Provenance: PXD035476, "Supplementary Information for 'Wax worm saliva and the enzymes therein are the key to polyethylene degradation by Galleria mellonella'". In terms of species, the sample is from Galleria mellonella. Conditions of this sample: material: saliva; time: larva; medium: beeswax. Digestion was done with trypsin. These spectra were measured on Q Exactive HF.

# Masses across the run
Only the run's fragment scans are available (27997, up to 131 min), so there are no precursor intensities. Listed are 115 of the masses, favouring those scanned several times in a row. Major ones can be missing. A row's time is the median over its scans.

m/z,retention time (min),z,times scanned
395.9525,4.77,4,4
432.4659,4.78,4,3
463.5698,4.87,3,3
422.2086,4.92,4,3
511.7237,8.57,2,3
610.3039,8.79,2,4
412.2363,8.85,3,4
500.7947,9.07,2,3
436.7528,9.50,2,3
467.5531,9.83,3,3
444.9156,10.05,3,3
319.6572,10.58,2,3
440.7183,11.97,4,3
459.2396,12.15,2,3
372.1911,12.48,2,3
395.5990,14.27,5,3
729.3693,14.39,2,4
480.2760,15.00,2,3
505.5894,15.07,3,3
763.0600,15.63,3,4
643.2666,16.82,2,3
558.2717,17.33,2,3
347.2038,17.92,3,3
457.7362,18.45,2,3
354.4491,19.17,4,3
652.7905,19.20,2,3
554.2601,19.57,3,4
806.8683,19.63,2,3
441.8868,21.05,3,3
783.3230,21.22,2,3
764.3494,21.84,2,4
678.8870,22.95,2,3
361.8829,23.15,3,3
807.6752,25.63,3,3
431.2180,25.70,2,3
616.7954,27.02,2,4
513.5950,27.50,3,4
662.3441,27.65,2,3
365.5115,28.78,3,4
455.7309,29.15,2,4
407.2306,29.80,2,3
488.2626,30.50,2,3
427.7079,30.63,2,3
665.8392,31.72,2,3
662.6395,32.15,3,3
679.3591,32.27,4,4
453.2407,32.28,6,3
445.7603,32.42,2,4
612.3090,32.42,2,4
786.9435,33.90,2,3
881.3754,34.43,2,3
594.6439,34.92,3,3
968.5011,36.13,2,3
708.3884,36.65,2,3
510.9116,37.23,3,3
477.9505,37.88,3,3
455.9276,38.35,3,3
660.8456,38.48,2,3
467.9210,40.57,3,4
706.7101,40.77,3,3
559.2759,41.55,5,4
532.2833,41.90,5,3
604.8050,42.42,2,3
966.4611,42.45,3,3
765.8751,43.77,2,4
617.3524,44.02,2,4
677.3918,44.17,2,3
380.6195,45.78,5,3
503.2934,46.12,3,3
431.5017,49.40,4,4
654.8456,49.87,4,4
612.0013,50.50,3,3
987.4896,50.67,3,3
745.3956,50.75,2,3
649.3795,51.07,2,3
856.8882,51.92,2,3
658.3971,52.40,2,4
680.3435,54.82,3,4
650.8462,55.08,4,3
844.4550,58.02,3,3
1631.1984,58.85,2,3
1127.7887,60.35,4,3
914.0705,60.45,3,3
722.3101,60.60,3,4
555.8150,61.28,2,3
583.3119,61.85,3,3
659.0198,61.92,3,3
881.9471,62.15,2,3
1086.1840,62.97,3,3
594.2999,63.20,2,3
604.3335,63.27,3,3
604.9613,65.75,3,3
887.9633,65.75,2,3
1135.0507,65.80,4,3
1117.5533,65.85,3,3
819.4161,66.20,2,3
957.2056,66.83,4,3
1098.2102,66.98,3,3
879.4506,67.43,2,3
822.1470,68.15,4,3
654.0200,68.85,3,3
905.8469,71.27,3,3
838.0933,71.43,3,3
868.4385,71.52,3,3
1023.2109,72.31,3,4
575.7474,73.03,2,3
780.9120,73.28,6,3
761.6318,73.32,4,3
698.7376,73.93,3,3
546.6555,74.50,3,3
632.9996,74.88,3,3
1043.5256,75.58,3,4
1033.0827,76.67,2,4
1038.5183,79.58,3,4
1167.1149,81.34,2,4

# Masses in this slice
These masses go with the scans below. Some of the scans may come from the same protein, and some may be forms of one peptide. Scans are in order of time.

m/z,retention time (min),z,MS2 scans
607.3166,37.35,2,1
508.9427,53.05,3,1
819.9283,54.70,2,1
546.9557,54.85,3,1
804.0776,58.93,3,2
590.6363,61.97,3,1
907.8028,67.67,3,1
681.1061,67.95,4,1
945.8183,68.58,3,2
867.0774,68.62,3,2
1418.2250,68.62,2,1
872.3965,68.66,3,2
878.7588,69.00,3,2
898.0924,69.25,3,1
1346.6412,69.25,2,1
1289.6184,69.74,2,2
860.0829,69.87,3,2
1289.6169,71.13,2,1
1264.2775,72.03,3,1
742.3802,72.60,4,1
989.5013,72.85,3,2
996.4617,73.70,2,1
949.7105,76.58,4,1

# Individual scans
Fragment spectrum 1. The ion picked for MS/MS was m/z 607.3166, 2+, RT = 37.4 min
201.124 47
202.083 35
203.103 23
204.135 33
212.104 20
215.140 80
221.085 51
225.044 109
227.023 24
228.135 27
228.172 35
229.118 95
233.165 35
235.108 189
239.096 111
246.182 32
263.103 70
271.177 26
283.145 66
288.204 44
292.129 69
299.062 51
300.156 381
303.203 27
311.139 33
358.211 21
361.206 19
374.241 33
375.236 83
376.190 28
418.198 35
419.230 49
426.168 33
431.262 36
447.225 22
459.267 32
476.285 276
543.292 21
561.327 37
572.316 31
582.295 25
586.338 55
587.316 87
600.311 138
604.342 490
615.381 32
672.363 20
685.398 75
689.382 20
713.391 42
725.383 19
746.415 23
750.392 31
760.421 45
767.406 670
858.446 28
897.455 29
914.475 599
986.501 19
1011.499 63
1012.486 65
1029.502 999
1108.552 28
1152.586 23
Match: ALDFYQTSLR, probability 99%
Source protein: Arylphorin (LOC113516268, Q24995)
Ions assigned:
201.124,int(SL)
229.118,int(LD)
235.108,int(DF-28)
263.103,int(DF)
271.177,y2-17
283.145,int(FY-28)
288.204,y2
292.129,int(YQ)
300.156,b3
311.139,int(FY)
358.211,y3-17
375.236,y3
376.190,int(LDF)
419.230,a4
426.168,int(DFY)
447.225,b4
476.285,y4
586.338,y5-18
587.316,y5-17
604.342,y5
767.406,y6
897.455,y7-17
914.475,y7
1011.499,y8-18
1029.502,y8

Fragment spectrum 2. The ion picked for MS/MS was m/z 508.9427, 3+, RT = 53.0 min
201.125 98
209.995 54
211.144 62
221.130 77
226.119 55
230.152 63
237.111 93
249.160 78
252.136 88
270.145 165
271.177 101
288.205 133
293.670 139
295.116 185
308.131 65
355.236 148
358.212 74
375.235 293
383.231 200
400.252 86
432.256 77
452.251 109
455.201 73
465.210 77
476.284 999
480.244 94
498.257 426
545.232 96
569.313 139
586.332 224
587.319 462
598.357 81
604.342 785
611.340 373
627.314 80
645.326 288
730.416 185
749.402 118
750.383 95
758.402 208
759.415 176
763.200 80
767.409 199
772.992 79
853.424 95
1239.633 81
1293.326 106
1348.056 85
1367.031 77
Compared with scan 1, this peptide measures about 311.19 Da heavier. Shared peaks include scan 1's y2, y3, y4, y5 and y6. Moved by the same mass: scan 1's b3 to 611.340 (b6 here), b4 to 758.402 (b7 here).
Match: IPTALDFYQTSLR, probability 98%
Source protein: Arylphorin (LOC113516268, Q24995)
Ions assigned:
201.125,int(SL)
211.144,b2
252.136,int(PTA-18)
270.145,int(PTA)
271.177,y2-17
288.205,y2
293.670,y5-18^2
355.236,a4
358.212,y3-17
375.235,y3
383.231,b4
476.284,y4
498.257,int(PTALD)
586.332,y5-18
587.319,y5-17
604.342,y5
611.340,b6
645.326,int(PTALDF)
730.416,a7
749.402,y6-18
750.383,y6-17
758.402,b7
767.409,y6

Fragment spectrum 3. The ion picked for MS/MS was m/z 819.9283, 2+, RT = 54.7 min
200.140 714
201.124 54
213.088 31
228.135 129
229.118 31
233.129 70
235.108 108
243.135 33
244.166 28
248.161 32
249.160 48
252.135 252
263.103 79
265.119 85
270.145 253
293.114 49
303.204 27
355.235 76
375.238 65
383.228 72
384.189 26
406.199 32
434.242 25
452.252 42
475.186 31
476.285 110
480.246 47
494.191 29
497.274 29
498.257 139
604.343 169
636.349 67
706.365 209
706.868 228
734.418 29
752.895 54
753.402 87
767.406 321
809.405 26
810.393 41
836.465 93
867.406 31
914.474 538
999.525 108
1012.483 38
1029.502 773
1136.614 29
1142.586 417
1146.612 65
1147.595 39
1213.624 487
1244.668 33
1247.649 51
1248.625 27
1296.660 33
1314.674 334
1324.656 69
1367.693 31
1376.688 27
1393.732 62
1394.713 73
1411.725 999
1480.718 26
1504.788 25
Relative to scan 2, this peptide measures about 114.04 Da heavier. The peaks in common include that scan's y3, y4, y5 and y6. Moved by the same mass: scan 2's b4 to 497.274 (b5 here).
Match: NIPTALDFYQTSLR, probability 99%
Source protein: Arylphorin (LOC113516268, Q24995)
Ions assigned:
200.140,a2
201.124,int(SL)
228.135,b2
229.118,int(LD)
235.108,int(DF-28)
252.135,int(PTA-18)
263.103,int(DF)
270.145,int(PTA)
375.238,y3
383.228,int(IPTA)
476.285,y4
480.246,b5-17
497.274,b5
498.257,int(PTALD)
604.343,y5
706.365,y12^2
706.868,y12^2 iso1
767.406,y6
914.474,y7
1012.483,y8-17
1029.502,y8
1142.586,y9
1213.624,y10
1296.660,y11-18
1314.674,y11
1411.725,y12

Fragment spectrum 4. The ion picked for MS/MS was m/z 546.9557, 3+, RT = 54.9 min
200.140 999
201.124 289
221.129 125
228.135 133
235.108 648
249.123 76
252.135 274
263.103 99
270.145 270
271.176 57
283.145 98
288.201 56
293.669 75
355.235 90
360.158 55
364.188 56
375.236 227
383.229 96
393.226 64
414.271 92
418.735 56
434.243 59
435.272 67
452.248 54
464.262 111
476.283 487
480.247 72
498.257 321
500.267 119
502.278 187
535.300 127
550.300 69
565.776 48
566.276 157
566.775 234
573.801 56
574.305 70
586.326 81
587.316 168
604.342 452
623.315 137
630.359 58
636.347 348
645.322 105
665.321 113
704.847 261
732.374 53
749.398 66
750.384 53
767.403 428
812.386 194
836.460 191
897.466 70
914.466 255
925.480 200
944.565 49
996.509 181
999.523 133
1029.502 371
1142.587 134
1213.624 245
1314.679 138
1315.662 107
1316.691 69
The same neutral mass as scan 3, at another charge and at about the same time. Recurring here: that scan's y4, y5, y6, y7, y8, y9, y10 and y11.
Match: NIPTALDFYQTSLR, probability 99%
Source protein: Arylphorin (LOC113516268, Q24995)
Ions assigned:
200.140,a2
201.124,int(SL)
228.135,b2
235.108,int(DF-28)
252.135,int(PTA-18)
263.103,int(DF)
270.145,int(PTA)
271.176,y2-17
288.201,y2
293.669,y5-18^2
375.236,y3
383.229,int(IPTA)
476.283,y4
480.247,b5-17
498.257,int(PTALD)
586.326,y5-18
587.316,y5-17
604.342,y5
645.322,int(PTALDF)
749.398,y6-18
750.384,y6-17
767.403,y6
914.466,y7
1029.502,y8
1142.587,y9
1213.624,y10
1314.679,y11

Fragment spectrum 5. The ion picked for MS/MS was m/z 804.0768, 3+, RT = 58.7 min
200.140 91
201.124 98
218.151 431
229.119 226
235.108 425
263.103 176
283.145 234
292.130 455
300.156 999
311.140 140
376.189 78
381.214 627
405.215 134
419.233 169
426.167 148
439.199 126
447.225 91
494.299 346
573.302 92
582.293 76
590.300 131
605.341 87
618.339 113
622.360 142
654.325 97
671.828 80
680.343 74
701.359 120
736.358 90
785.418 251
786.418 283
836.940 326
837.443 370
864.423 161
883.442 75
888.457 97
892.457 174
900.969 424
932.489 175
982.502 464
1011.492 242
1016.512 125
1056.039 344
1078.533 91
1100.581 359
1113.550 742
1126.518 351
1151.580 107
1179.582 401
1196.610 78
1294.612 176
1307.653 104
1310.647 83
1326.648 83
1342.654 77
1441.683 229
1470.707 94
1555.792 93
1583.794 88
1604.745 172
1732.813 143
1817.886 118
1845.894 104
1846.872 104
Match: ALDFYQTSLRDPAFYQLYAK, probability 99%
Source protein: Arylphorin (LOC113516268, Q24995)
Ions assigned:
200.140,y2-18
201.124,y2-17
218.151,y2
229.119,int(LD)
235.108,int(YA)
263.103,int(DF)
283.145,int(FY-28)
292.130,int(YQ)
300.156,b3
311.140,int(FY)
376.189,int(LDF)
381.214,y3
405.215,int(YQL)
419.233,a4
426.167,int(DFY)
439.199,int(FYQ)
447.225,b4
494.299,y4
622.360,y5
785.418,y6
786.418,y13^2
836.940,y14^2
837.443,y14^2 iso1
892.457,y15-17^2
900.969,y15^2
932.489,y7
982.502,y16^2
1056.039,y17^2
1100.581,y9
1113.550,y18^2
1310.647,b11

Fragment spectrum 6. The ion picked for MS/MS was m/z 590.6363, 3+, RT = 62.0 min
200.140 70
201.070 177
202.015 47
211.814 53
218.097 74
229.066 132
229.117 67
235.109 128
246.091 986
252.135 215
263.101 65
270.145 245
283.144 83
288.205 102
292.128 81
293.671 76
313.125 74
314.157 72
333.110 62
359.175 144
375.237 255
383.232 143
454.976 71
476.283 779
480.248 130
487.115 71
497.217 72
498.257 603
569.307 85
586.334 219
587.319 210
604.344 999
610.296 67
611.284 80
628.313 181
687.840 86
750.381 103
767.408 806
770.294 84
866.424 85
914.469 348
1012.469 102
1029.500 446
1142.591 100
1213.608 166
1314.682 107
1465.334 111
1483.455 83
Compared with scan 4, the neutral mass is about 131.04 Da heavier. Shared peaks include scan 4's y4, y5, y6, y7, y8, y9, y10 and y11. Shifted by that mass: that scan's b2 to 359.175 (b3 here).
Match: MNIPTALDFYQTSLR, probability 99%
Source protein: Arylphorin (LOC113516268, Q24995)
Ions assigned:
218.097,a2
229.066,b2-17
229.117,int(LD)
235.109,int(DF-28)
246.091,b2
252.135,int(PTA-18)
263.101,int(DF)
270.145,int(PTA)
288.205,y2
292.128,int(YQ)
293.671,y5-18^2
359.175,b3
375.237,y3
383.232,int(IPTA)
476.283,y4
498.257,int(PTALD)
586.334,y5-18
587.319,y5-17
604.344,y5
610.296,b6-18
611.284,b6-17
628.313,b6
750.381,y6-17
767.408,y6
914.469,y7
1012.469,y8-17
1029.500,y8
1142.591,y9
1213.608,y10
1314.682,y11

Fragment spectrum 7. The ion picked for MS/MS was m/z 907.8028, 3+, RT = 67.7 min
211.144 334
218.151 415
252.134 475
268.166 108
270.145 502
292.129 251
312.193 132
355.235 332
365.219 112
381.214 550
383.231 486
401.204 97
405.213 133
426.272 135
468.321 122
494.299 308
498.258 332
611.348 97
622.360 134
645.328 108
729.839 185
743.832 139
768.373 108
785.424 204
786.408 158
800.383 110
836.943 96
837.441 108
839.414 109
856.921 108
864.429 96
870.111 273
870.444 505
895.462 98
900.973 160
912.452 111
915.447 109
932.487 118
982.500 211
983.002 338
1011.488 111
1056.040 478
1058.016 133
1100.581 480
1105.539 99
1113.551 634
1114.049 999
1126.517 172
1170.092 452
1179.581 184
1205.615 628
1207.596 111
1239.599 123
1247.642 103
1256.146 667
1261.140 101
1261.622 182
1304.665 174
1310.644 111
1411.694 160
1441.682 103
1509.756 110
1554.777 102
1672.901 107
Against scan 5, this peptide measures about 311.18 Da heavier. Recurring here: scan 5's y7, y9, y13^2, y14^2, y15^2, y16^2, y17^2 and y18^2. Shifted by that mass: that scan's b3 to 611.348 (b6 here).
Match: IPTALDFYQTSLRDPAFYQLYAK, probability 99%
Source protein: Arylphorin (LOC113516268, Q24995)
Ions assigned:
211.144,b2
218.151,y2
252.134,int(PTA-18)
270.145,int(PTA)
292.129,int(YQ)
312.193,b3
355.235,a4
365.219,b4-18
381.214,y3
383.231,b4
401.204,int(TALD)
405.213,int(YQL)
494.299,y4
498.258,int(PTALD)
611.348,b6
622.360,y5
645.328,int(PTALDF)
785.424,y6
786.408,y13^2
836.943,y14^2
837.441,y14^2 iso1
870.111,y22^3
870.444,y22^3 iso1
895.462,b16^2
900.973,y15^2
932.487,y7
982.500,y16^2
983.002,y16^2 iso1
1056.040,y17^2
1100.581,y9
1105.539,b19-18^2
1113.551,y18^2
1114.049,y18^2 iso1
1170.092,y19^2
1205.615,y20^2
1256.146,y21^2
1304.665,y22^2
1672.901,y14

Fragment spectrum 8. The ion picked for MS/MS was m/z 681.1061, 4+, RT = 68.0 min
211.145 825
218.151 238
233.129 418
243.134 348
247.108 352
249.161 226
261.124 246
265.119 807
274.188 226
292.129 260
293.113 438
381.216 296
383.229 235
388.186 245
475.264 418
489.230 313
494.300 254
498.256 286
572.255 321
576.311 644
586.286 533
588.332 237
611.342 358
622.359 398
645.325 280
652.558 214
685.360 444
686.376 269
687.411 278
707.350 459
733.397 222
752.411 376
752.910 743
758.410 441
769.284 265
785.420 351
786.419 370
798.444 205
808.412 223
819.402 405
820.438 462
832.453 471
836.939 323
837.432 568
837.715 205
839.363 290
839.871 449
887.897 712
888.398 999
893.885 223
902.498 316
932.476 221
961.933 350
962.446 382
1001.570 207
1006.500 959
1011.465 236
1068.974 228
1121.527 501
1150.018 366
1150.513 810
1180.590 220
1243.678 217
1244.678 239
Same neutral mass as scan 7, at another charge and at about the same time. The peaks in common include that scan's b6, y2, y3, y4, y5, y6, y13^2 and y14^2.
Match: IPTALDFYQTSLRDPAFYQLYAK, probability 99%
Source protein: Arylphorin (LOC113516268, Q24995)
Ions assigned:
211.145,b2
218.151,y2
381.216,y3
383.229,b4
494.300,y4
611.342,b6
622.359,y5
758.410,b7
785.420,y6
786.419,y13^2
836.939,y14^2

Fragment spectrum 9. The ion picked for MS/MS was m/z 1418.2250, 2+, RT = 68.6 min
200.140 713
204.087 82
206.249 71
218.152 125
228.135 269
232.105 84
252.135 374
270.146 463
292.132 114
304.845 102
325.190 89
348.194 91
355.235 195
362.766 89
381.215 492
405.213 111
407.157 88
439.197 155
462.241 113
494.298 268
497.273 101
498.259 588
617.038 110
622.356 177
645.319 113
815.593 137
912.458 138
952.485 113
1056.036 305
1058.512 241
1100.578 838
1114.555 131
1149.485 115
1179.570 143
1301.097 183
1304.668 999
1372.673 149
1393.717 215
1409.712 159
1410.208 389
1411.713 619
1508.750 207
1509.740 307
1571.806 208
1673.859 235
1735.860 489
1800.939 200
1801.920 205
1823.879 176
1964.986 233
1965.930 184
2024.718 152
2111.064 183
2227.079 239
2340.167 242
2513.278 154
Relative to scan 8, the neutral mass is about 114.04 Da heavier. Recurring here: scan 8's y2, y3, y4 and y5. Shifted by that mass: that scan's b2 to 325.190 (b3 here), b4 to 497.273 (b5 here).
Match: NIPTALDFYQTSLRDPAFYQLYAK, probability 99%
Source protein: Arylphorin (LOC113516268, Q24995)
Ions assigned:
200.140,a2
218.152,y2
228.135,b2
252.135,int(PTA-18)
270.146,int(PTA)
292.132,int(YQ)
325.190,b3
348.194,int(LYA)
381.215,y3
405.213,int(YQL)
439.197,int(FYQ)
494.298,y4
497.273,b5
498.259,int(PTALD)
622.356,y5
952.485,b17^2
1056.036,y17^2
1100.578,y9
1304.668,y22^2
1409.712,precursor-17^2
1410.208,precursor-17^2 iso1
1571.806,y13
1735.860,b15
1800.939,y15
2111.064,y17

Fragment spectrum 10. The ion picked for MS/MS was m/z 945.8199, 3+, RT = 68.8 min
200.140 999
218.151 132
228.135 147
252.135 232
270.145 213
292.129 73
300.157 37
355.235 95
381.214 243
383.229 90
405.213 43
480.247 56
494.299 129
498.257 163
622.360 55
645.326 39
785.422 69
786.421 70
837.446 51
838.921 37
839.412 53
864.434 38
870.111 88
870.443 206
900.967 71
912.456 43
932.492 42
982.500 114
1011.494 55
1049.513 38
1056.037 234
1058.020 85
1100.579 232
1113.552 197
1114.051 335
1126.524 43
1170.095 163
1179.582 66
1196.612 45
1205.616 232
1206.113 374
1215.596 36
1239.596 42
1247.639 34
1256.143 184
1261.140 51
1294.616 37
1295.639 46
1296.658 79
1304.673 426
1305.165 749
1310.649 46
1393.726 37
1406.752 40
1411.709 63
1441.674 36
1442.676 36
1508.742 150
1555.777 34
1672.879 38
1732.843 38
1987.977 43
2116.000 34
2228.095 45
The same neutral mass as scan 9, in a different charge state and at about the same time. Shared peaks include scan 9's b2, y2, y3, y4, y5, y9, y17^2 and y22^2.
Match: NIPTALDFYQTSLRDPAFYQLYAK, probability 99%
Source protein: Arylphorin (LOC113516268, Q24995)
Ions assigned:
200.140,a2
218.151,y2
228.135,b2
252.135,int(PTA-18)
270.145,int(PTA)
292.129,int(YQ)
300.157,int(ALD)
381.214,y3
383.229,int(IPTA)
405.213,int(YQL)
480.247,b5-17
494.299,y4
498.257,int(PTALD)
622.360,y5
645.326,int(PTALDF)
785.422,y6
786.421,y13^2
870.111,y22^3
870.443,y22^3 iso1
900.967,y15^2
932.492,y7
982.500,y16^2
1056.037,y17^2
1100.579,y9
1113.552,y18^2
1114.051,y18^2 iso1
1170.095,y19^2
1196.612,y20-18^2
1205.616,y20^2
1206.113,y20^2 iso1
1215.596,y10
1247.639,y21-17^2
1256.143,y21^2
1304.673,y22^2
1305.165,y22^2 iso1
1672.879,y14

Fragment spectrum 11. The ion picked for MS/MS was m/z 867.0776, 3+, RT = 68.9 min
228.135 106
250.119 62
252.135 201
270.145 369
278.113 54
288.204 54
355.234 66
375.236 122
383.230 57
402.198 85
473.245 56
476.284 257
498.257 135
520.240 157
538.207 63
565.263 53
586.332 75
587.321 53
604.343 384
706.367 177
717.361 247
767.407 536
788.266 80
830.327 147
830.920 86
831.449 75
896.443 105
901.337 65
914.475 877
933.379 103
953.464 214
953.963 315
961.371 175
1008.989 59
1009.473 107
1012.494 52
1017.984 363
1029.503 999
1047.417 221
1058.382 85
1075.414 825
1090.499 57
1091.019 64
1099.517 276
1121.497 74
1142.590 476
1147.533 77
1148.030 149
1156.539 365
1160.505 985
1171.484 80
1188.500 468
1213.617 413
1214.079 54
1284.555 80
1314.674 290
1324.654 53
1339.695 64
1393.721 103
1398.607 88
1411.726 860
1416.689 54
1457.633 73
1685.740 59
Relative to scan 6, this peptide measures about 829.32 Da heavier. Shared peaks include scan 6's y4, y5, y6, y7, y8, y9, y10 and y11. Shifted by that mass: that scan's b2 to 1075.414 (b9 here), b3 to 1188.500 (b10 here), b6 to 1457.633 (b13 here).
Match: SSINYENMNIPTALDFYQTSLR with a sodium ion in place of a proton (+21.982 Da) (unlocalised), probability 90%
Source protein: Arylphorin (LOC113516268, Q24995)
Ions assigned:
228.135,int(IN)
250.119,int(NY-28)
270.145,b3-18
278.113,int(NY)
288.204,y2
375.236,y3
383.230,int(IPTA)
402.198,b4
476.284,y4
498.257,int(PTALD)
565.263,b5
586.332,y5-18
587.321,y5-17
604.343,y5
706.367,y12^2
767.407,y6
830.327,b7
914.475,y7
933.379,a8
961.371,b8
1009.473,y17-17^2
1017.984,y17^2
1029.503,y8
1047.417,a9
1058.382,b9-17
1075.414,b9
1099.517,y18^2
1142.590,y9
1147.533,y19-18^2
1148.030,y19-17^2
1156.539,y19^2
1160.505,a10
1171.484,b10-17
1188.500,b10
1213.617,y10
1314.674,y11
1393.721,y12-18
1411.726,y12
1457.633,b13
1685.740,b15

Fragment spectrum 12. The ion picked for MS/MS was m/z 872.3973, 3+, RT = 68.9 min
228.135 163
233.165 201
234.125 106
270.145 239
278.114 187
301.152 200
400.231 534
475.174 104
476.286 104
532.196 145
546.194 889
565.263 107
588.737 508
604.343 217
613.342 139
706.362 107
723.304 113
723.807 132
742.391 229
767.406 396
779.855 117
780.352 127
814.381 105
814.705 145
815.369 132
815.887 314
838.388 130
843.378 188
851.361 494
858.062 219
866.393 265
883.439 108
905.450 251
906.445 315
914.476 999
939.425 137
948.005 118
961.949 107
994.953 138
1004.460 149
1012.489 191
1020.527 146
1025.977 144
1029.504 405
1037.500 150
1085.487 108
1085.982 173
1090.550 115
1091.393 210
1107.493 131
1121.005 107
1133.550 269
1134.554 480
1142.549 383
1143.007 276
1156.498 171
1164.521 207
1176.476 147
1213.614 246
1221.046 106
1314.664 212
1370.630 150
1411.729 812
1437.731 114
Relative to scan 11, this peptide measures about 15.96 Da heavier. The peaks in common include scan 11's y5, y6, y7, y8, y10, y11, y12 and y12^2. Moved by the same mass, divided by the ion's charge: scan 11's b9 to 1091.393, y17^2 to 1025.977, y18^2 to 1107.493, y19^2 to 1164.521.
Match: SSINYENMNIPTALDFYQTSLR plus a potassium ion in place of a proton (+37.956 Da), site not determined, probability 90%
Source protein: Arylphorin (LOC113516268, Q24995)
Ions assigned:
270.145,b3-18
476.286,y4
565.263,b5
604.343,y5
706.362,y12^2
767.406,y6
814.381,y20^3
866.393,precursor-18^3
914.476,y7
1012.489,y8-17
1025.977,y17^2
1029.504,y8
1091.393,b9
1107.493,y18^2
1164.521,y19^2
1213.614,y10
1221.046,y20^2
1314.664,y11
1411.729,y12

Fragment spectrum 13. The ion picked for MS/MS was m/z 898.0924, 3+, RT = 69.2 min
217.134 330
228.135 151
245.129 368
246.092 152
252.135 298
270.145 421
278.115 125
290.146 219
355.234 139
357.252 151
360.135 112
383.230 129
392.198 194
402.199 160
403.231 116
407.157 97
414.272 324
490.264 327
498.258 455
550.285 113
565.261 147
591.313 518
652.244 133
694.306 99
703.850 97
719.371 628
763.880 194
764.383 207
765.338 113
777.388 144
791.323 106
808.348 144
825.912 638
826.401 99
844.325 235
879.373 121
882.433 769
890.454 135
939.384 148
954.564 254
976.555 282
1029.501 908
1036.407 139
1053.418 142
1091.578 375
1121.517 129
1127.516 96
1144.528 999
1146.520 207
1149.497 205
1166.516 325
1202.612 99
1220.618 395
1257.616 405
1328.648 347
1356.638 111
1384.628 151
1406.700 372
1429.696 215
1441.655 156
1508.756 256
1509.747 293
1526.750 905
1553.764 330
Match: SSINYENMNIPTALDFYQTSLRD, probability 99%
Source protein: Arylphorin (LOC113516268, Q24995)
Ions assigned:
228.135,int(IN)
246.092,int(NM)
270.145,b3-18
278.115,int(NY)
290.146,y2
360.135,int(NMN)
383.230,int(IPTA)
402.199,b4
403.231,y3
407.157,int(NYE)
490.264,y4
498.258,int(PTALD)
565.261,b5
591.313,y5
694.306,b6
719.371,y6
763.880,y13^2
764.383,y13^2 iso1
791.323,b7-17
808.348,b7
882.433,y7
939.384,b8
1029.501,y8
1036.407,b9-17
1144.528,y9
1149.497,b10-17
1166.516,b10
1257.616,y10
1328.648,y11
1429.696,y12
1508.756,y13-18
1509.747,y13-18 iso1
1526.750,y13

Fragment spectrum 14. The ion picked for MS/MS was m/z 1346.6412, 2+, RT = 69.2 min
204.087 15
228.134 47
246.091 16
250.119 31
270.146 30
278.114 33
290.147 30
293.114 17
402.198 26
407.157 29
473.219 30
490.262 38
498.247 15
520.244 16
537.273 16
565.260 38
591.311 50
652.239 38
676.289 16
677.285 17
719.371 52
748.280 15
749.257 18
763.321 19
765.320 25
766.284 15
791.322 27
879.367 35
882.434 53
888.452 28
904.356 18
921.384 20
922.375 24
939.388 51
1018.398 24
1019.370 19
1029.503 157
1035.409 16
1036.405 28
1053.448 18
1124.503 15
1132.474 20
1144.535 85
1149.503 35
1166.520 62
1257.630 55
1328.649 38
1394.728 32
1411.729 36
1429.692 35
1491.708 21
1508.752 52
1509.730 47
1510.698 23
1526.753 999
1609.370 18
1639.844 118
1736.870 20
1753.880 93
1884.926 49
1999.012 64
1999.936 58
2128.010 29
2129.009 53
The same neutral mass as scan 13, in a different charge state and at about the same time. Shared peaks include that scan's y6, y7, y8, y9, y10, y11, y12 and y13.
Match: SSINYENMNIPTALDFYQTSLRD, probability 99%
Source protein: Arylphorin (LOC113516268, Q24995)
Ions assigned:
228.134,int(IN)
246.091,int(NM)
250.119,int(NY-28)
270.146,b3-18
278.114,int(NY)
290.147,y2
293.114,int(YE)
402.198,b4
407.157,int(NYE)
473.219,int(NMNI)
490.262,y4
520.244,int(INYE)
565.260,b5
591.311,y5
676.289,b6-18
677.285,b6-17
719.371,y6
791.322,b7-17
882.434,y7
921.384,b8-18
922.375,b8-17
939.388,b8
1029.503,y8
1035.409,b9-18
1036.405,b9-17
1053.448,b9
1144.535,y9
1149.503,b10-17
1166.520,b10
1257.630,y10
1328.649,y11
1429.692,y12
1508.752,y13-18
1509.730,y13-17
1526.753,y13
1639.844,y14
1736.870,y15-17
1753.880,y15
1884.926,y16
2128.010,y18
2129.009,y18 iso1

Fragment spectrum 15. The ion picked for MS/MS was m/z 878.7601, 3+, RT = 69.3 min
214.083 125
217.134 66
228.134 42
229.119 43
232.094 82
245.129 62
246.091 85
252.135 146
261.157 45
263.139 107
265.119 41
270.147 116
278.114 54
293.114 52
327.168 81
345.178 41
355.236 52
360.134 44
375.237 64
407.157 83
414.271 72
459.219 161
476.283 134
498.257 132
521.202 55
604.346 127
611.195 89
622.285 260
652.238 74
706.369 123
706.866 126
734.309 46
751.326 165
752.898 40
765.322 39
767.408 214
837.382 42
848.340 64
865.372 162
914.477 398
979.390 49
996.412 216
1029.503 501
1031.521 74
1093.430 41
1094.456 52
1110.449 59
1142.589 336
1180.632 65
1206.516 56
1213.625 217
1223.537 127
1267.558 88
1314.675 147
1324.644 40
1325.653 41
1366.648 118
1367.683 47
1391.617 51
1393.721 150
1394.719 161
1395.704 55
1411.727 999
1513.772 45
Compared with scan 12, this peptide measures about 19.09 Da heavier. The peaks in common include scan 12's y5, y6, y7, y8, y10, y11, y12 and y12^2.
Match: [Carbamidomethyl]-SSINYENMNIPTALDFYQTSLR, probability 65%
Source protein: Arylphorin (LOC113516268, Q24995), if the peptide is right
Ions assigned:
214.083,b2-18
228.134,int(IN)
229.119,int(LD)
232.094,b2
246.091,int(NM)
252.135,int(PTA-18)
265.119,int(YE-28)
270.147,int(PTA)
278.114,int(NY)
293.114,int(YE)
327.168,b3-18
345.178,b3
360.134,int(NMN)
375.237,y3
407.157,int(NYE)
459.219,b4
476.283,y4
498.257,int(PTALD)
521.202,int(NYEN)
604.346,y5
622.285,b5
706.369,y12^2
706.866,y12^2 iso1
751.326,b6
767.408,y6
837.382,a7
848.340,b7-17
865.372,b7
914.477,y7
979.390,b8-17
996.412,b8
1029.503,y8
1093.430,b9-17
1110.449,b9
1142.589,y9
1206.516,b10-17
1213.625,y10
1223.537,b10
1314.675,y11
1393.721,y12-18
1394.719,y12-18 iso1
1411.727,y12

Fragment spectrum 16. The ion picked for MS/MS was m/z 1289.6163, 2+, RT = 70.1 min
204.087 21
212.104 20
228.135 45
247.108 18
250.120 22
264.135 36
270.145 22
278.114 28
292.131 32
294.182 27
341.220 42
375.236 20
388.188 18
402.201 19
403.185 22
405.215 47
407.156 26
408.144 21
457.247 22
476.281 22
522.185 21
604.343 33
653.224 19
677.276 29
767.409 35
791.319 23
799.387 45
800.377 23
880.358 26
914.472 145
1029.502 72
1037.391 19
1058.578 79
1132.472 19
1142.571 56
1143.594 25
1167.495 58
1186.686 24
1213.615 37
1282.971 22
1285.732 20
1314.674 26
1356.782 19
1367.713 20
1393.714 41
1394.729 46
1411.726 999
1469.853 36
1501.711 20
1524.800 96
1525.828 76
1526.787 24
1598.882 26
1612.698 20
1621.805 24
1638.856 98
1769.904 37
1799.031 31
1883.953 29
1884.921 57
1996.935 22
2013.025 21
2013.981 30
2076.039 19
Against scan 11, this peptide measures about 20.99 Da lighter. Recurring here: scan 11's y5, y6, y7, y8, y9, y10, y11 and y12. Shifted by that mass: scan 11's b10 to 1167.495.
Match: SSINYEN[Deamidated]MNIPTALDFYQTSLR, probability 95%
Source protein: Arylphorin (LOC113516268, Q24995)
Ions assigned:
228.135,int(IN)
250.120,int(NY-28)
264.135,int(YQ-28)
270.145,b3-18
278.114,int(NY)
292.131,int(YQ)
375.236,y3
402.201,b4
407.156,int(NYE)
408.144,int(YEN[Deamidated])
476.281,y4
522.185,int(NYEN[Deamidated])
604.343,y5
677.276,b6-17
767.409,y6
791.319,b7-18
914.472,y7
1029.502,y8
1037.391,b9-17
1142.571,y9
1167.495,b10
1213.615,y10
1314.674,y11
1393.714,y12-18
1394.729,y12-18 iso1
1411.726,y12
1524.800,y13
1621.805,y14-17
1638.856,y14
1769.904,y15
1884.921,y16
1996.935,y17-17
2013.981,y17

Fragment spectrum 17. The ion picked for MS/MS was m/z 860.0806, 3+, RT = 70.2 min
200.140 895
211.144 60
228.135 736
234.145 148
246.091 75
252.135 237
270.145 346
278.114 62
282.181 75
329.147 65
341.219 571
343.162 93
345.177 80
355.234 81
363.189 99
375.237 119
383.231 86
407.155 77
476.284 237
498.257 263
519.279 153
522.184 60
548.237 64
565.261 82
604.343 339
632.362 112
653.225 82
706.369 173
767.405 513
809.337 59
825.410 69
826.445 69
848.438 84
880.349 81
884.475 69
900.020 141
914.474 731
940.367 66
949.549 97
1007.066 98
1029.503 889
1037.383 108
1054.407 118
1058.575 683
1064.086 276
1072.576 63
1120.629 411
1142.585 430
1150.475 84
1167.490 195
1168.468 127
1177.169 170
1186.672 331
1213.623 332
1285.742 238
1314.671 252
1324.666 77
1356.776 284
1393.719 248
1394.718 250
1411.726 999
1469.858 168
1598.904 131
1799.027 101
Same neutral mass as scan 16, at another charge and at about the same time. Shared peaks include scan 16's y5, y6, y7, y8, y9, y10, y11 and y12.
Match: SSINYEN[Deamidated]MNIPTALDFYQTSLR, probability 90% / SSIN[Deamidated]YENMNIPTALDFYQTSLR, probability 5%
Too few site-determining ions to place the modification firmly.
Source protein: Arylphorin (LOC113516268, Q24995)
Ions assigned, taking the likeliest candidate:
200.140,int(IN-28)
211.144,int(IP)
228.135,int(IN)
246.091,int(MN)
270.145,b3-18
278.114,int(NY)
375.237,y3
383.231,int(IPTA)
407.155,int(NYE)
476.284,y4
498.257,int(PTALD)
522.184,int(NYEN[Deamidated])
548.237,b5-17
565.261,b5
604.343,y5
706.369,y12^2
767.405,y6
809.337,b7
914.474,y7
940.367,b8
1029.503,y8
1037.383,b9-17
1054.407,b9
1142.585,y9
1150.475,b10-17
1167.490,b10
1213.623,y10
1314.671,y11
1393.719,y12-18
1394.718,y12-18 iso1
1411.726,y12

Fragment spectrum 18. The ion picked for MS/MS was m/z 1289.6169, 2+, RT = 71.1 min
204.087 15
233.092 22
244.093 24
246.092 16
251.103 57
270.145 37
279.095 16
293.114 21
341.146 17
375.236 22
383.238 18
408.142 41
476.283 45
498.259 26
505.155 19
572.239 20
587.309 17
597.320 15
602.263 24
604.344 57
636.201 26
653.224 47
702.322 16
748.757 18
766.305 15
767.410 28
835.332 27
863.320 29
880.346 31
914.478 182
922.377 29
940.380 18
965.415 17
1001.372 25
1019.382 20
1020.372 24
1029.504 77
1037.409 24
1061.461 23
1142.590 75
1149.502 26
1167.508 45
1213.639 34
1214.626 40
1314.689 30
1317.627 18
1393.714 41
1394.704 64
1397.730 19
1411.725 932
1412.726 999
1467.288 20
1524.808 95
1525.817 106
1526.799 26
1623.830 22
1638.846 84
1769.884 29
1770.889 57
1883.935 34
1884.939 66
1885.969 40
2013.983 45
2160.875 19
The same neutral mass as scan 17, in a different charge state. Recurring here: that scan's y5, y6, y7, y8, y9, y10, y11 and y12.
Match: SSINYEN[Deamidated]MNIPTALDFYQTSLR, probability 80% / SSIN[Deamidated]YENMNIPTALDFYQTSLR, probability 10%
Too few site-determining ions to place the modification firmly.
Source protein: Arylphorin (LOC113516268, Q24995)
Ions assigned, taking the likeliest candidate:
246.092,int(MN)
270.145,b3-18
293.114,int(YE)
375.236,y3
408.142,int(YEN[Deamidated])
476.283,y4
498.259,int(PTALD)
587.309,y5-17
604.344,y5
767.410,y6
914.478,y7
922.377,b8-18
940.380,b8
1029.504,y8
1142.590,y9
1149.502,b10-18
1167.508,b10
1213.639,y10
1314.689,y11
1393.714,y12-18
1394.704,y12-17
1411.725,y12
1412.726,y12 iso1
1524.808,y13
1525.817,y13 iso1
1638.846,y14
1769.884,y15
1770.889,y15 iso1
1884.939,y16
2013.983,y17

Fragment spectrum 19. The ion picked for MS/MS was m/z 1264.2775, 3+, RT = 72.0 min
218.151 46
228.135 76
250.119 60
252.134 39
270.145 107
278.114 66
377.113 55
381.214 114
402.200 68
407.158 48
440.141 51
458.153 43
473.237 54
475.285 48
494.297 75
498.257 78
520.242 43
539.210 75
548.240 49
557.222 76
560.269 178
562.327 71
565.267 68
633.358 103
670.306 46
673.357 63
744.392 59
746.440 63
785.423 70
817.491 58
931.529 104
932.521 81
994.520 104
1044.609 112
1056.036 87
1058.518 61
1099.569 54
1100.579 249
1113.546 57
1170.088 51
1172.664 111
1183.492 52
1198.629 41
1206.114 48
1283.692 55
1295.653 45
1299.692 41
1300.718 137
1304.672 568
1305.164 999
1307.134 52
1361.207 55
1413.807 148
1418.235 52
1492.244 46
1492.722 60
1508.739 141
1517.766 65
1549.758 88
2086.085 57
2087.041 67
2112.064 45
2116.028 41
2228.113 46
Match: SSINYENM[Oxidation]N[Deamidated]IPTALDFYQTSLRDPAFYQLYAK, probability 40% / SSINYEN[Deamidated]M[Oxidation]NIPTALDFYQTSLRDPAFYQLYAK, probability 35% / SSINYENM[Oxidation]NIPTALDFYQTSLRDPAFYQLYAK picked at isotope +1, probability 10%
Source protein: Arylphorin (LOC113516268, Q24995)
Ions assigned, taking the likeliest candidate:
218.151,y2
270.145,b3-18
377.113,int(NM[Oxidation]N[Deamidated])
381.214,y3
402.200,b4
407.158,int(NYE)
494.297,y4
498.257,int(PTALD)
520.242,int(INYE)
548.240,b5-17
565.267,b5
785.423,y6
1056.036,y17^2
1100.579,y9
1113.546,y18^2
1170.088,y19^2
1183.492,b10
1295.653,y22-18^2
1304.672,y22^2
1305.164,y22^2 iso1
1361.207,y23^2
1492.244,y25^2

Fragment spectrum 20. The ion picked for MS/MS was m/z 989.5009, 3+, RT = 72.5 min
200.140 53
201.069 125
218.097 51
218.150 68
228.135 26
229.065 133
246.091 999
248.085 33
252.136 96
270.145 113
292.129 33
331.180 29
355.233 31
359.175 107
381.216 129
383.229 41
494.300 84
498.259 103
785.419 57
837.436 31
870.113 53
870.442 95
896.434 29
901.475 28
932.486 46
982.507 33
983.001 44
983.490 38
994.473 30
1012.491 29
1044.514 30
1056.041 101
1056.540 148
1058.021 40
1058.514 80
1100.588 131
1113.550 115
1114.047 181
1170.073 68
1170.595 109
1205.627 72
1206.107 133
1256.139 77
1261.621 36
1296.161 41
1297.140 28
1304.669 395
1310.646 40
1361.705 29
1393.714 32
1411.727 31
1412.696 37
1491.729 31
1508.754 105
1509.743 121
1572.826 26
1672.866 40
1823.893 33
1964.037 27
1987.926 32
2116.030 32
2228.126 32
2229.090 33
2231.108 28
Relative to scan 10, the neutral mass is about 131.04 Da heavier. Shared peaks include scan 10's y16^2, y17^2, y18^2, y19^2, y20^2, y21^2, y22^2 and y22^3. Moved by the same mass: that scan's b2 to 359.175 (b3 here).
Match: MNIPTALDFYQTSLRDPAFYQLYAK, probability 99%
Source protein: Arylphorin (LOC113516268, Q24995)
Ions assigned:
200.140,y2-18
218.097,a2
218.150,y2
228.135,int(NI)
229.065,b2-17
246.091,b2
252.136,int(PTA-18)
270.145,int(PTA)
292.129,int(YQ)
331.180,a3
359.175,b3
381.216,y3
383.229,int(IPTA)
494.300,y4
498.259,int(PTALD)
785.419,y6
870.113,y22^3
870.442,y22^3 iso1
932.486,y7
982.507,y16^2
983.001,y16^2 iso1
983.490,precursor-18^3
1056.041,y17^2
1056.540,y17^2 iso1
1100.588,y9
1113.550,y18^2
1114.047,y18^2 iso1
1170.073,y19^2
1205.627,y20^2
1256.139,y21^2
1296.161,y22-17^2
1304.669,y22^2
1672.866,y14

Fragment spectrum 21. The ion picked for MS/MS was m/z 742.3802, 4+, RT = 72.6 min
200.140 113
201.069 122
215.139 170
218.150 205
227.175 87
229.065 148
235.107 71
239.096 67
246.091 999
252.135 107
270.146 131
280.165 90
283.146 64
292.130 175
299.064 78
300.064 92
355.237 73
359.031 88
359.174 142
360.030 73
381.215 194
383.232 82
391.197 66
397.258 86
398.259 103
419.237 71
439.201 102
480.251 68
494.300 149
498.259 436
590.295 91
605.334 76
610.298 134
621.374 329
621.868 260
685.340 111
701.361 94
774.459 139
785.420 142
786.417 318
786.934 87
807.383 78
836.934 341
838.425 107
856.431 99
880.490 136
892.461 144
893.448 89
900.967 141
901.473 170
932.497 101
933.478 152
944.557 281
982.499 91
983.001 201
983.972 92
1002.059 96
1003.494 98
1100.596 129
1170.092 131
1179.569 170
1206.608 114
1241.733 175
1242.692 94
Same neutral mass as scan 20, at another charge and at about the same time. The peaks in common include scan 20's b3, y2, y3, y4, y6, y7, y9 and y19^2.
Match: MNIPTALDFYQTSLRDPAFYQLYAK, probability 99%
Source protein: Arylphorin (LOC113516268, Q24995)
Ions assigned:
200.140,y2-18
218.150,y2
229.065,b2-17
235.107,int(YA)
246.091,b2
252.135,int(PTA-18)
270.146,int(PTA)
292.130,int(YQ)
359.174,b3
381.215,y3
383.232,int(IPTA)
439.201,b4-17
494.300,y4
498.259,int(PTALD)
605.334,y5-17
610.298,b6-18
785.420,y6
786.417,y13^2
836.934,y14^2
838.425,b8-18
856.431,b8
892.461,y15-17^2
900.967,y15^2
901.473,y15^2 iso1
932.497,y7
982.499,b17^2
983.001,b17^2 iso1
1003.494,b9
1100.596,y9
1170.092,y19^2

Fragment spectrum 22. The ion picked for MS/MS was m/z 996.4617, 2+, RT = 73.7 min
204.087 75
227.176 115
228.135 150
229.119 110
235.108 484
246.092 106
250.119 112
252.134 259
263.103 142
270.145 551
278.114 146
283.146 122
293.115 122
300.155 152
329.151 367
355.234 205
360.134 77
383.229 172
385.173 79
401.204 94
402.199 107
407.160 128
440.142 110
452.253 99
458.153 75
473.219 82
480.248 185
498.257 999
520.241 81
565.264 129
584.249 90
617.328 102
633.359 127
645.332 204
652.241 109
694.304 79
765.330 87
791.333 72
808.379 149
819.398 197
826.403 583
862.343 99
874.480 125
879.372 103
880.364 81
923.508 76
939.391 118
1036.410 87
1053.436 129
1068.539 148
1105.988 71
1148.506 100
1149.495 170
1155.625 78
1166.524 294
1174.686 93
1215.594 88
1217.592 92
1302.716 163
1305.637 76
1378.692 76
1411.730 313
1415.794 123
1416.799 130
Against scan 13, this peptide measures about 700.35 Da lighter. Recurring here: scan 13's b4, b5, b6, b8 and b10. Moved by the same mass: that scan's y8 to 329.151 (y2 here), y13 to 826.403 (y7 here).
Match: SSINYENMNIPTALDFY, probability 90%
Source protein: Arylphorin (LOC113516268, Q24995)
Ions assigned:
270.145,b3-18
300.155,int(ALD)
329.151,y2
360.134,int(NMN)
383.229,int(IPTA)
385.173,b4-17
401.204,int(TALD)
402.199,b4
407.160,int(NYE)
473.219,int(NMNI)
498.257,int(PTALD)
520.241,int(INYE)
565.264,b5
694.304,b6
826.403,y7
939.391,b8
1036.410,b9-17
1053.436,b9
1148.506,b10-18
1149.495,b10-17
1166.524,b10

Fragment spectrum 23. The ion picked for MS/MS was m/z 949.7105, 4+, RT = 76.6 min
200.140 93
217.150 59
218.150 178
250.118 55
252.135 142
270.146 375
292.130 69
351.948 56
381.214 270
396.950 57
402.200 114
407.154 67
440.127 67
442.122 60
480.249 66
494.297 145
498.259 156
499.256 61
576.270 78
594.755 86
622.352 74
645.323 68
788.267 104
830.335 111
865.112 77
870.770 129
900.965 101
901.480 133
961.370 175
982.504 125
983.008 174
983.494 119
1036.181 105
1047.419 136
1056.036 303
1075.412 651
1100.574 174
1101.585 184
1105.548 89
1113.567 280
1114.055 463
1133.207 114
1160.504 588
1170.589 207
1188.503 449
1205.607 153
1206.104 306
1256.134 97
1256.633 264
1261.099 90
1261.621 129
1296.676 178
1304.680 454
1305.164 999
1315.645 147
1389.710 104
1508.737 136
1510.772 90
Relative to scan 11, this peptide measures about 1196.60 Da heavier. Shared peaks include scan 11's b4, b7, b8, b9 and b10. Shifted by that mass, divided by the ion's charge: scan 11's y12^2 to 1304.680 (y22^2 here).
Match: SSINYENMNIPTALDFYQTSLRDPAFYQLYAK with a sodium ion in place of a proton (+21.982 Da) (unlocalised), probability 90%
Source protein: Arylphorin (LOC113516268, Q24995)
Ions assigned:
200.140,y2-18
218.150,y2
270.146,b3-18
292.130,int(YQ)
381.214,y3
402.200,b4
494.297,y4
498.259,int(PTALD)
622.352,y5
645.323,int(PTALDF)
830.335,b7
900.965,y15^2
961.370,b8
982.504,y16^2
983.008,y16^2 iso1
1047.419,a9
1056.036,y17^2
1075.412,b9
1100.574,y9
1101.585,y9 iso1
1113.567,y18^2
1160.504,a10
1188.503,b10
1205.607,y20^2
1206.104,y20^2 iso1
1256.134,y21^2
1256.633,y21^2 iso1
1304.680,y22^2

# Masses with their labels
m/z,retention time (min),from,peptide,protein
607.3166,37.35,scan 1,ALDFYQTSLR,LOC113516268
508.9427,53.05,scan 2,IPTALDFYQTSLR,LOC113516268
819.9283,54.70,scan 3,NIPTALDFYQTSLR,LOC113516268
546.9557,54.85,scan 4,NIPTALDFYQTSLR,LOC113516268
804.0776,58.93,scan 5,ALDFYQTSLRDPAFYQLYAK,LOC113516268
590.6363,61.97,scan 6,MNIPTALDFYQTSLR,LOC113516268
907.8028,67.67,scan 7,IPTALDFYQTSLRDPAFYQLYAK,LOC113516268
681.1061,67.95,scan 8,IPTALDFYQTSLRDPAFYQLYAK,LOC113516268
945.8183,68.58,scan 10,NIPTALDFYQTSLRDPAFYQLYAK,LOC113516268
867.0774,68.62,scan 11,SSINYENMNIPTALDFYQTSLR with a sodium ion in place of a proton (+21.982 Da) (unlocalised),LOC113516268
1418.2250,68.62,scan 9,NIPTALDFYQTSLRDPAFYQLYAK,LOC113516268
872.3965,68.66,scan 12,"SSINYENMNIPTALDFYQTSLR, carrying a potassium ion in place of a proton (+37.956 Da) at an undetermined site",LOC113516268
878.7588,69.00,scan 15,[Carbamidomethyl]-SSINYENMNIPTALDFYQTSLR (uncertain),"LOC113516268, if the peptide is right"
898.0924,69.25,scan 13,SSINYENMNIPTALDFYQTSLRD,LOC113516268
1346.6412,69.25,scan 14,SSINYENMNIPTALDFYQTSLRD,LOC113516268
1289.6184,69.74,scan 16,SSINYEN[Deamidated]MNIPTALDFYQTSLR,LOC113516268
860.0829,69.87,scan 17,SSINYEN[Deamidated]MNIPTALDFYQTSLR (site uncertain),LOC113516268
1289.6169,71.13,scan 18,SSINYEN[Deamidated]MNIPTALDFYQTSLR (site uncertain),LOC113516268
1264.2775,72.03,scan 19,SSINYENM[Oxidation]N[Deamidated]IPTALDFYQTSLRDPAFYQLYAK (modification uncertain),LOC113516268
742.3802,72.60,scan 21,MNIPTALDFYQTSLRDPAFYQLYAK,LOC113516268
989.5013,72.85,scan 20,MNIPTALDFYQTSLRDPAFYQLYAK,LOC113516268
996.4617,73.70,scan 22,SSINYENMNIPTALDFY,LOC113516268
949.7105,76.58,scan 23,SSINYENMNIPTALDFYQTSLRDPAFYQLYAK with a sodium ion in place of a proton (+21.982 Da) (unlocalised),LOC113516268

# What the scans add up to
- Scans 1, 2, 3, 4, 5, 6, 7, 8, 9, 10, 11, 12, 13, 14, 16, 17, 18, 19, 20, 21, 22 and 23: 12 peptides of Arylphorin (LOC113516268, Q24995). These scans cover residues 405-436 of its 702 residues. Scan 15 may belong here too.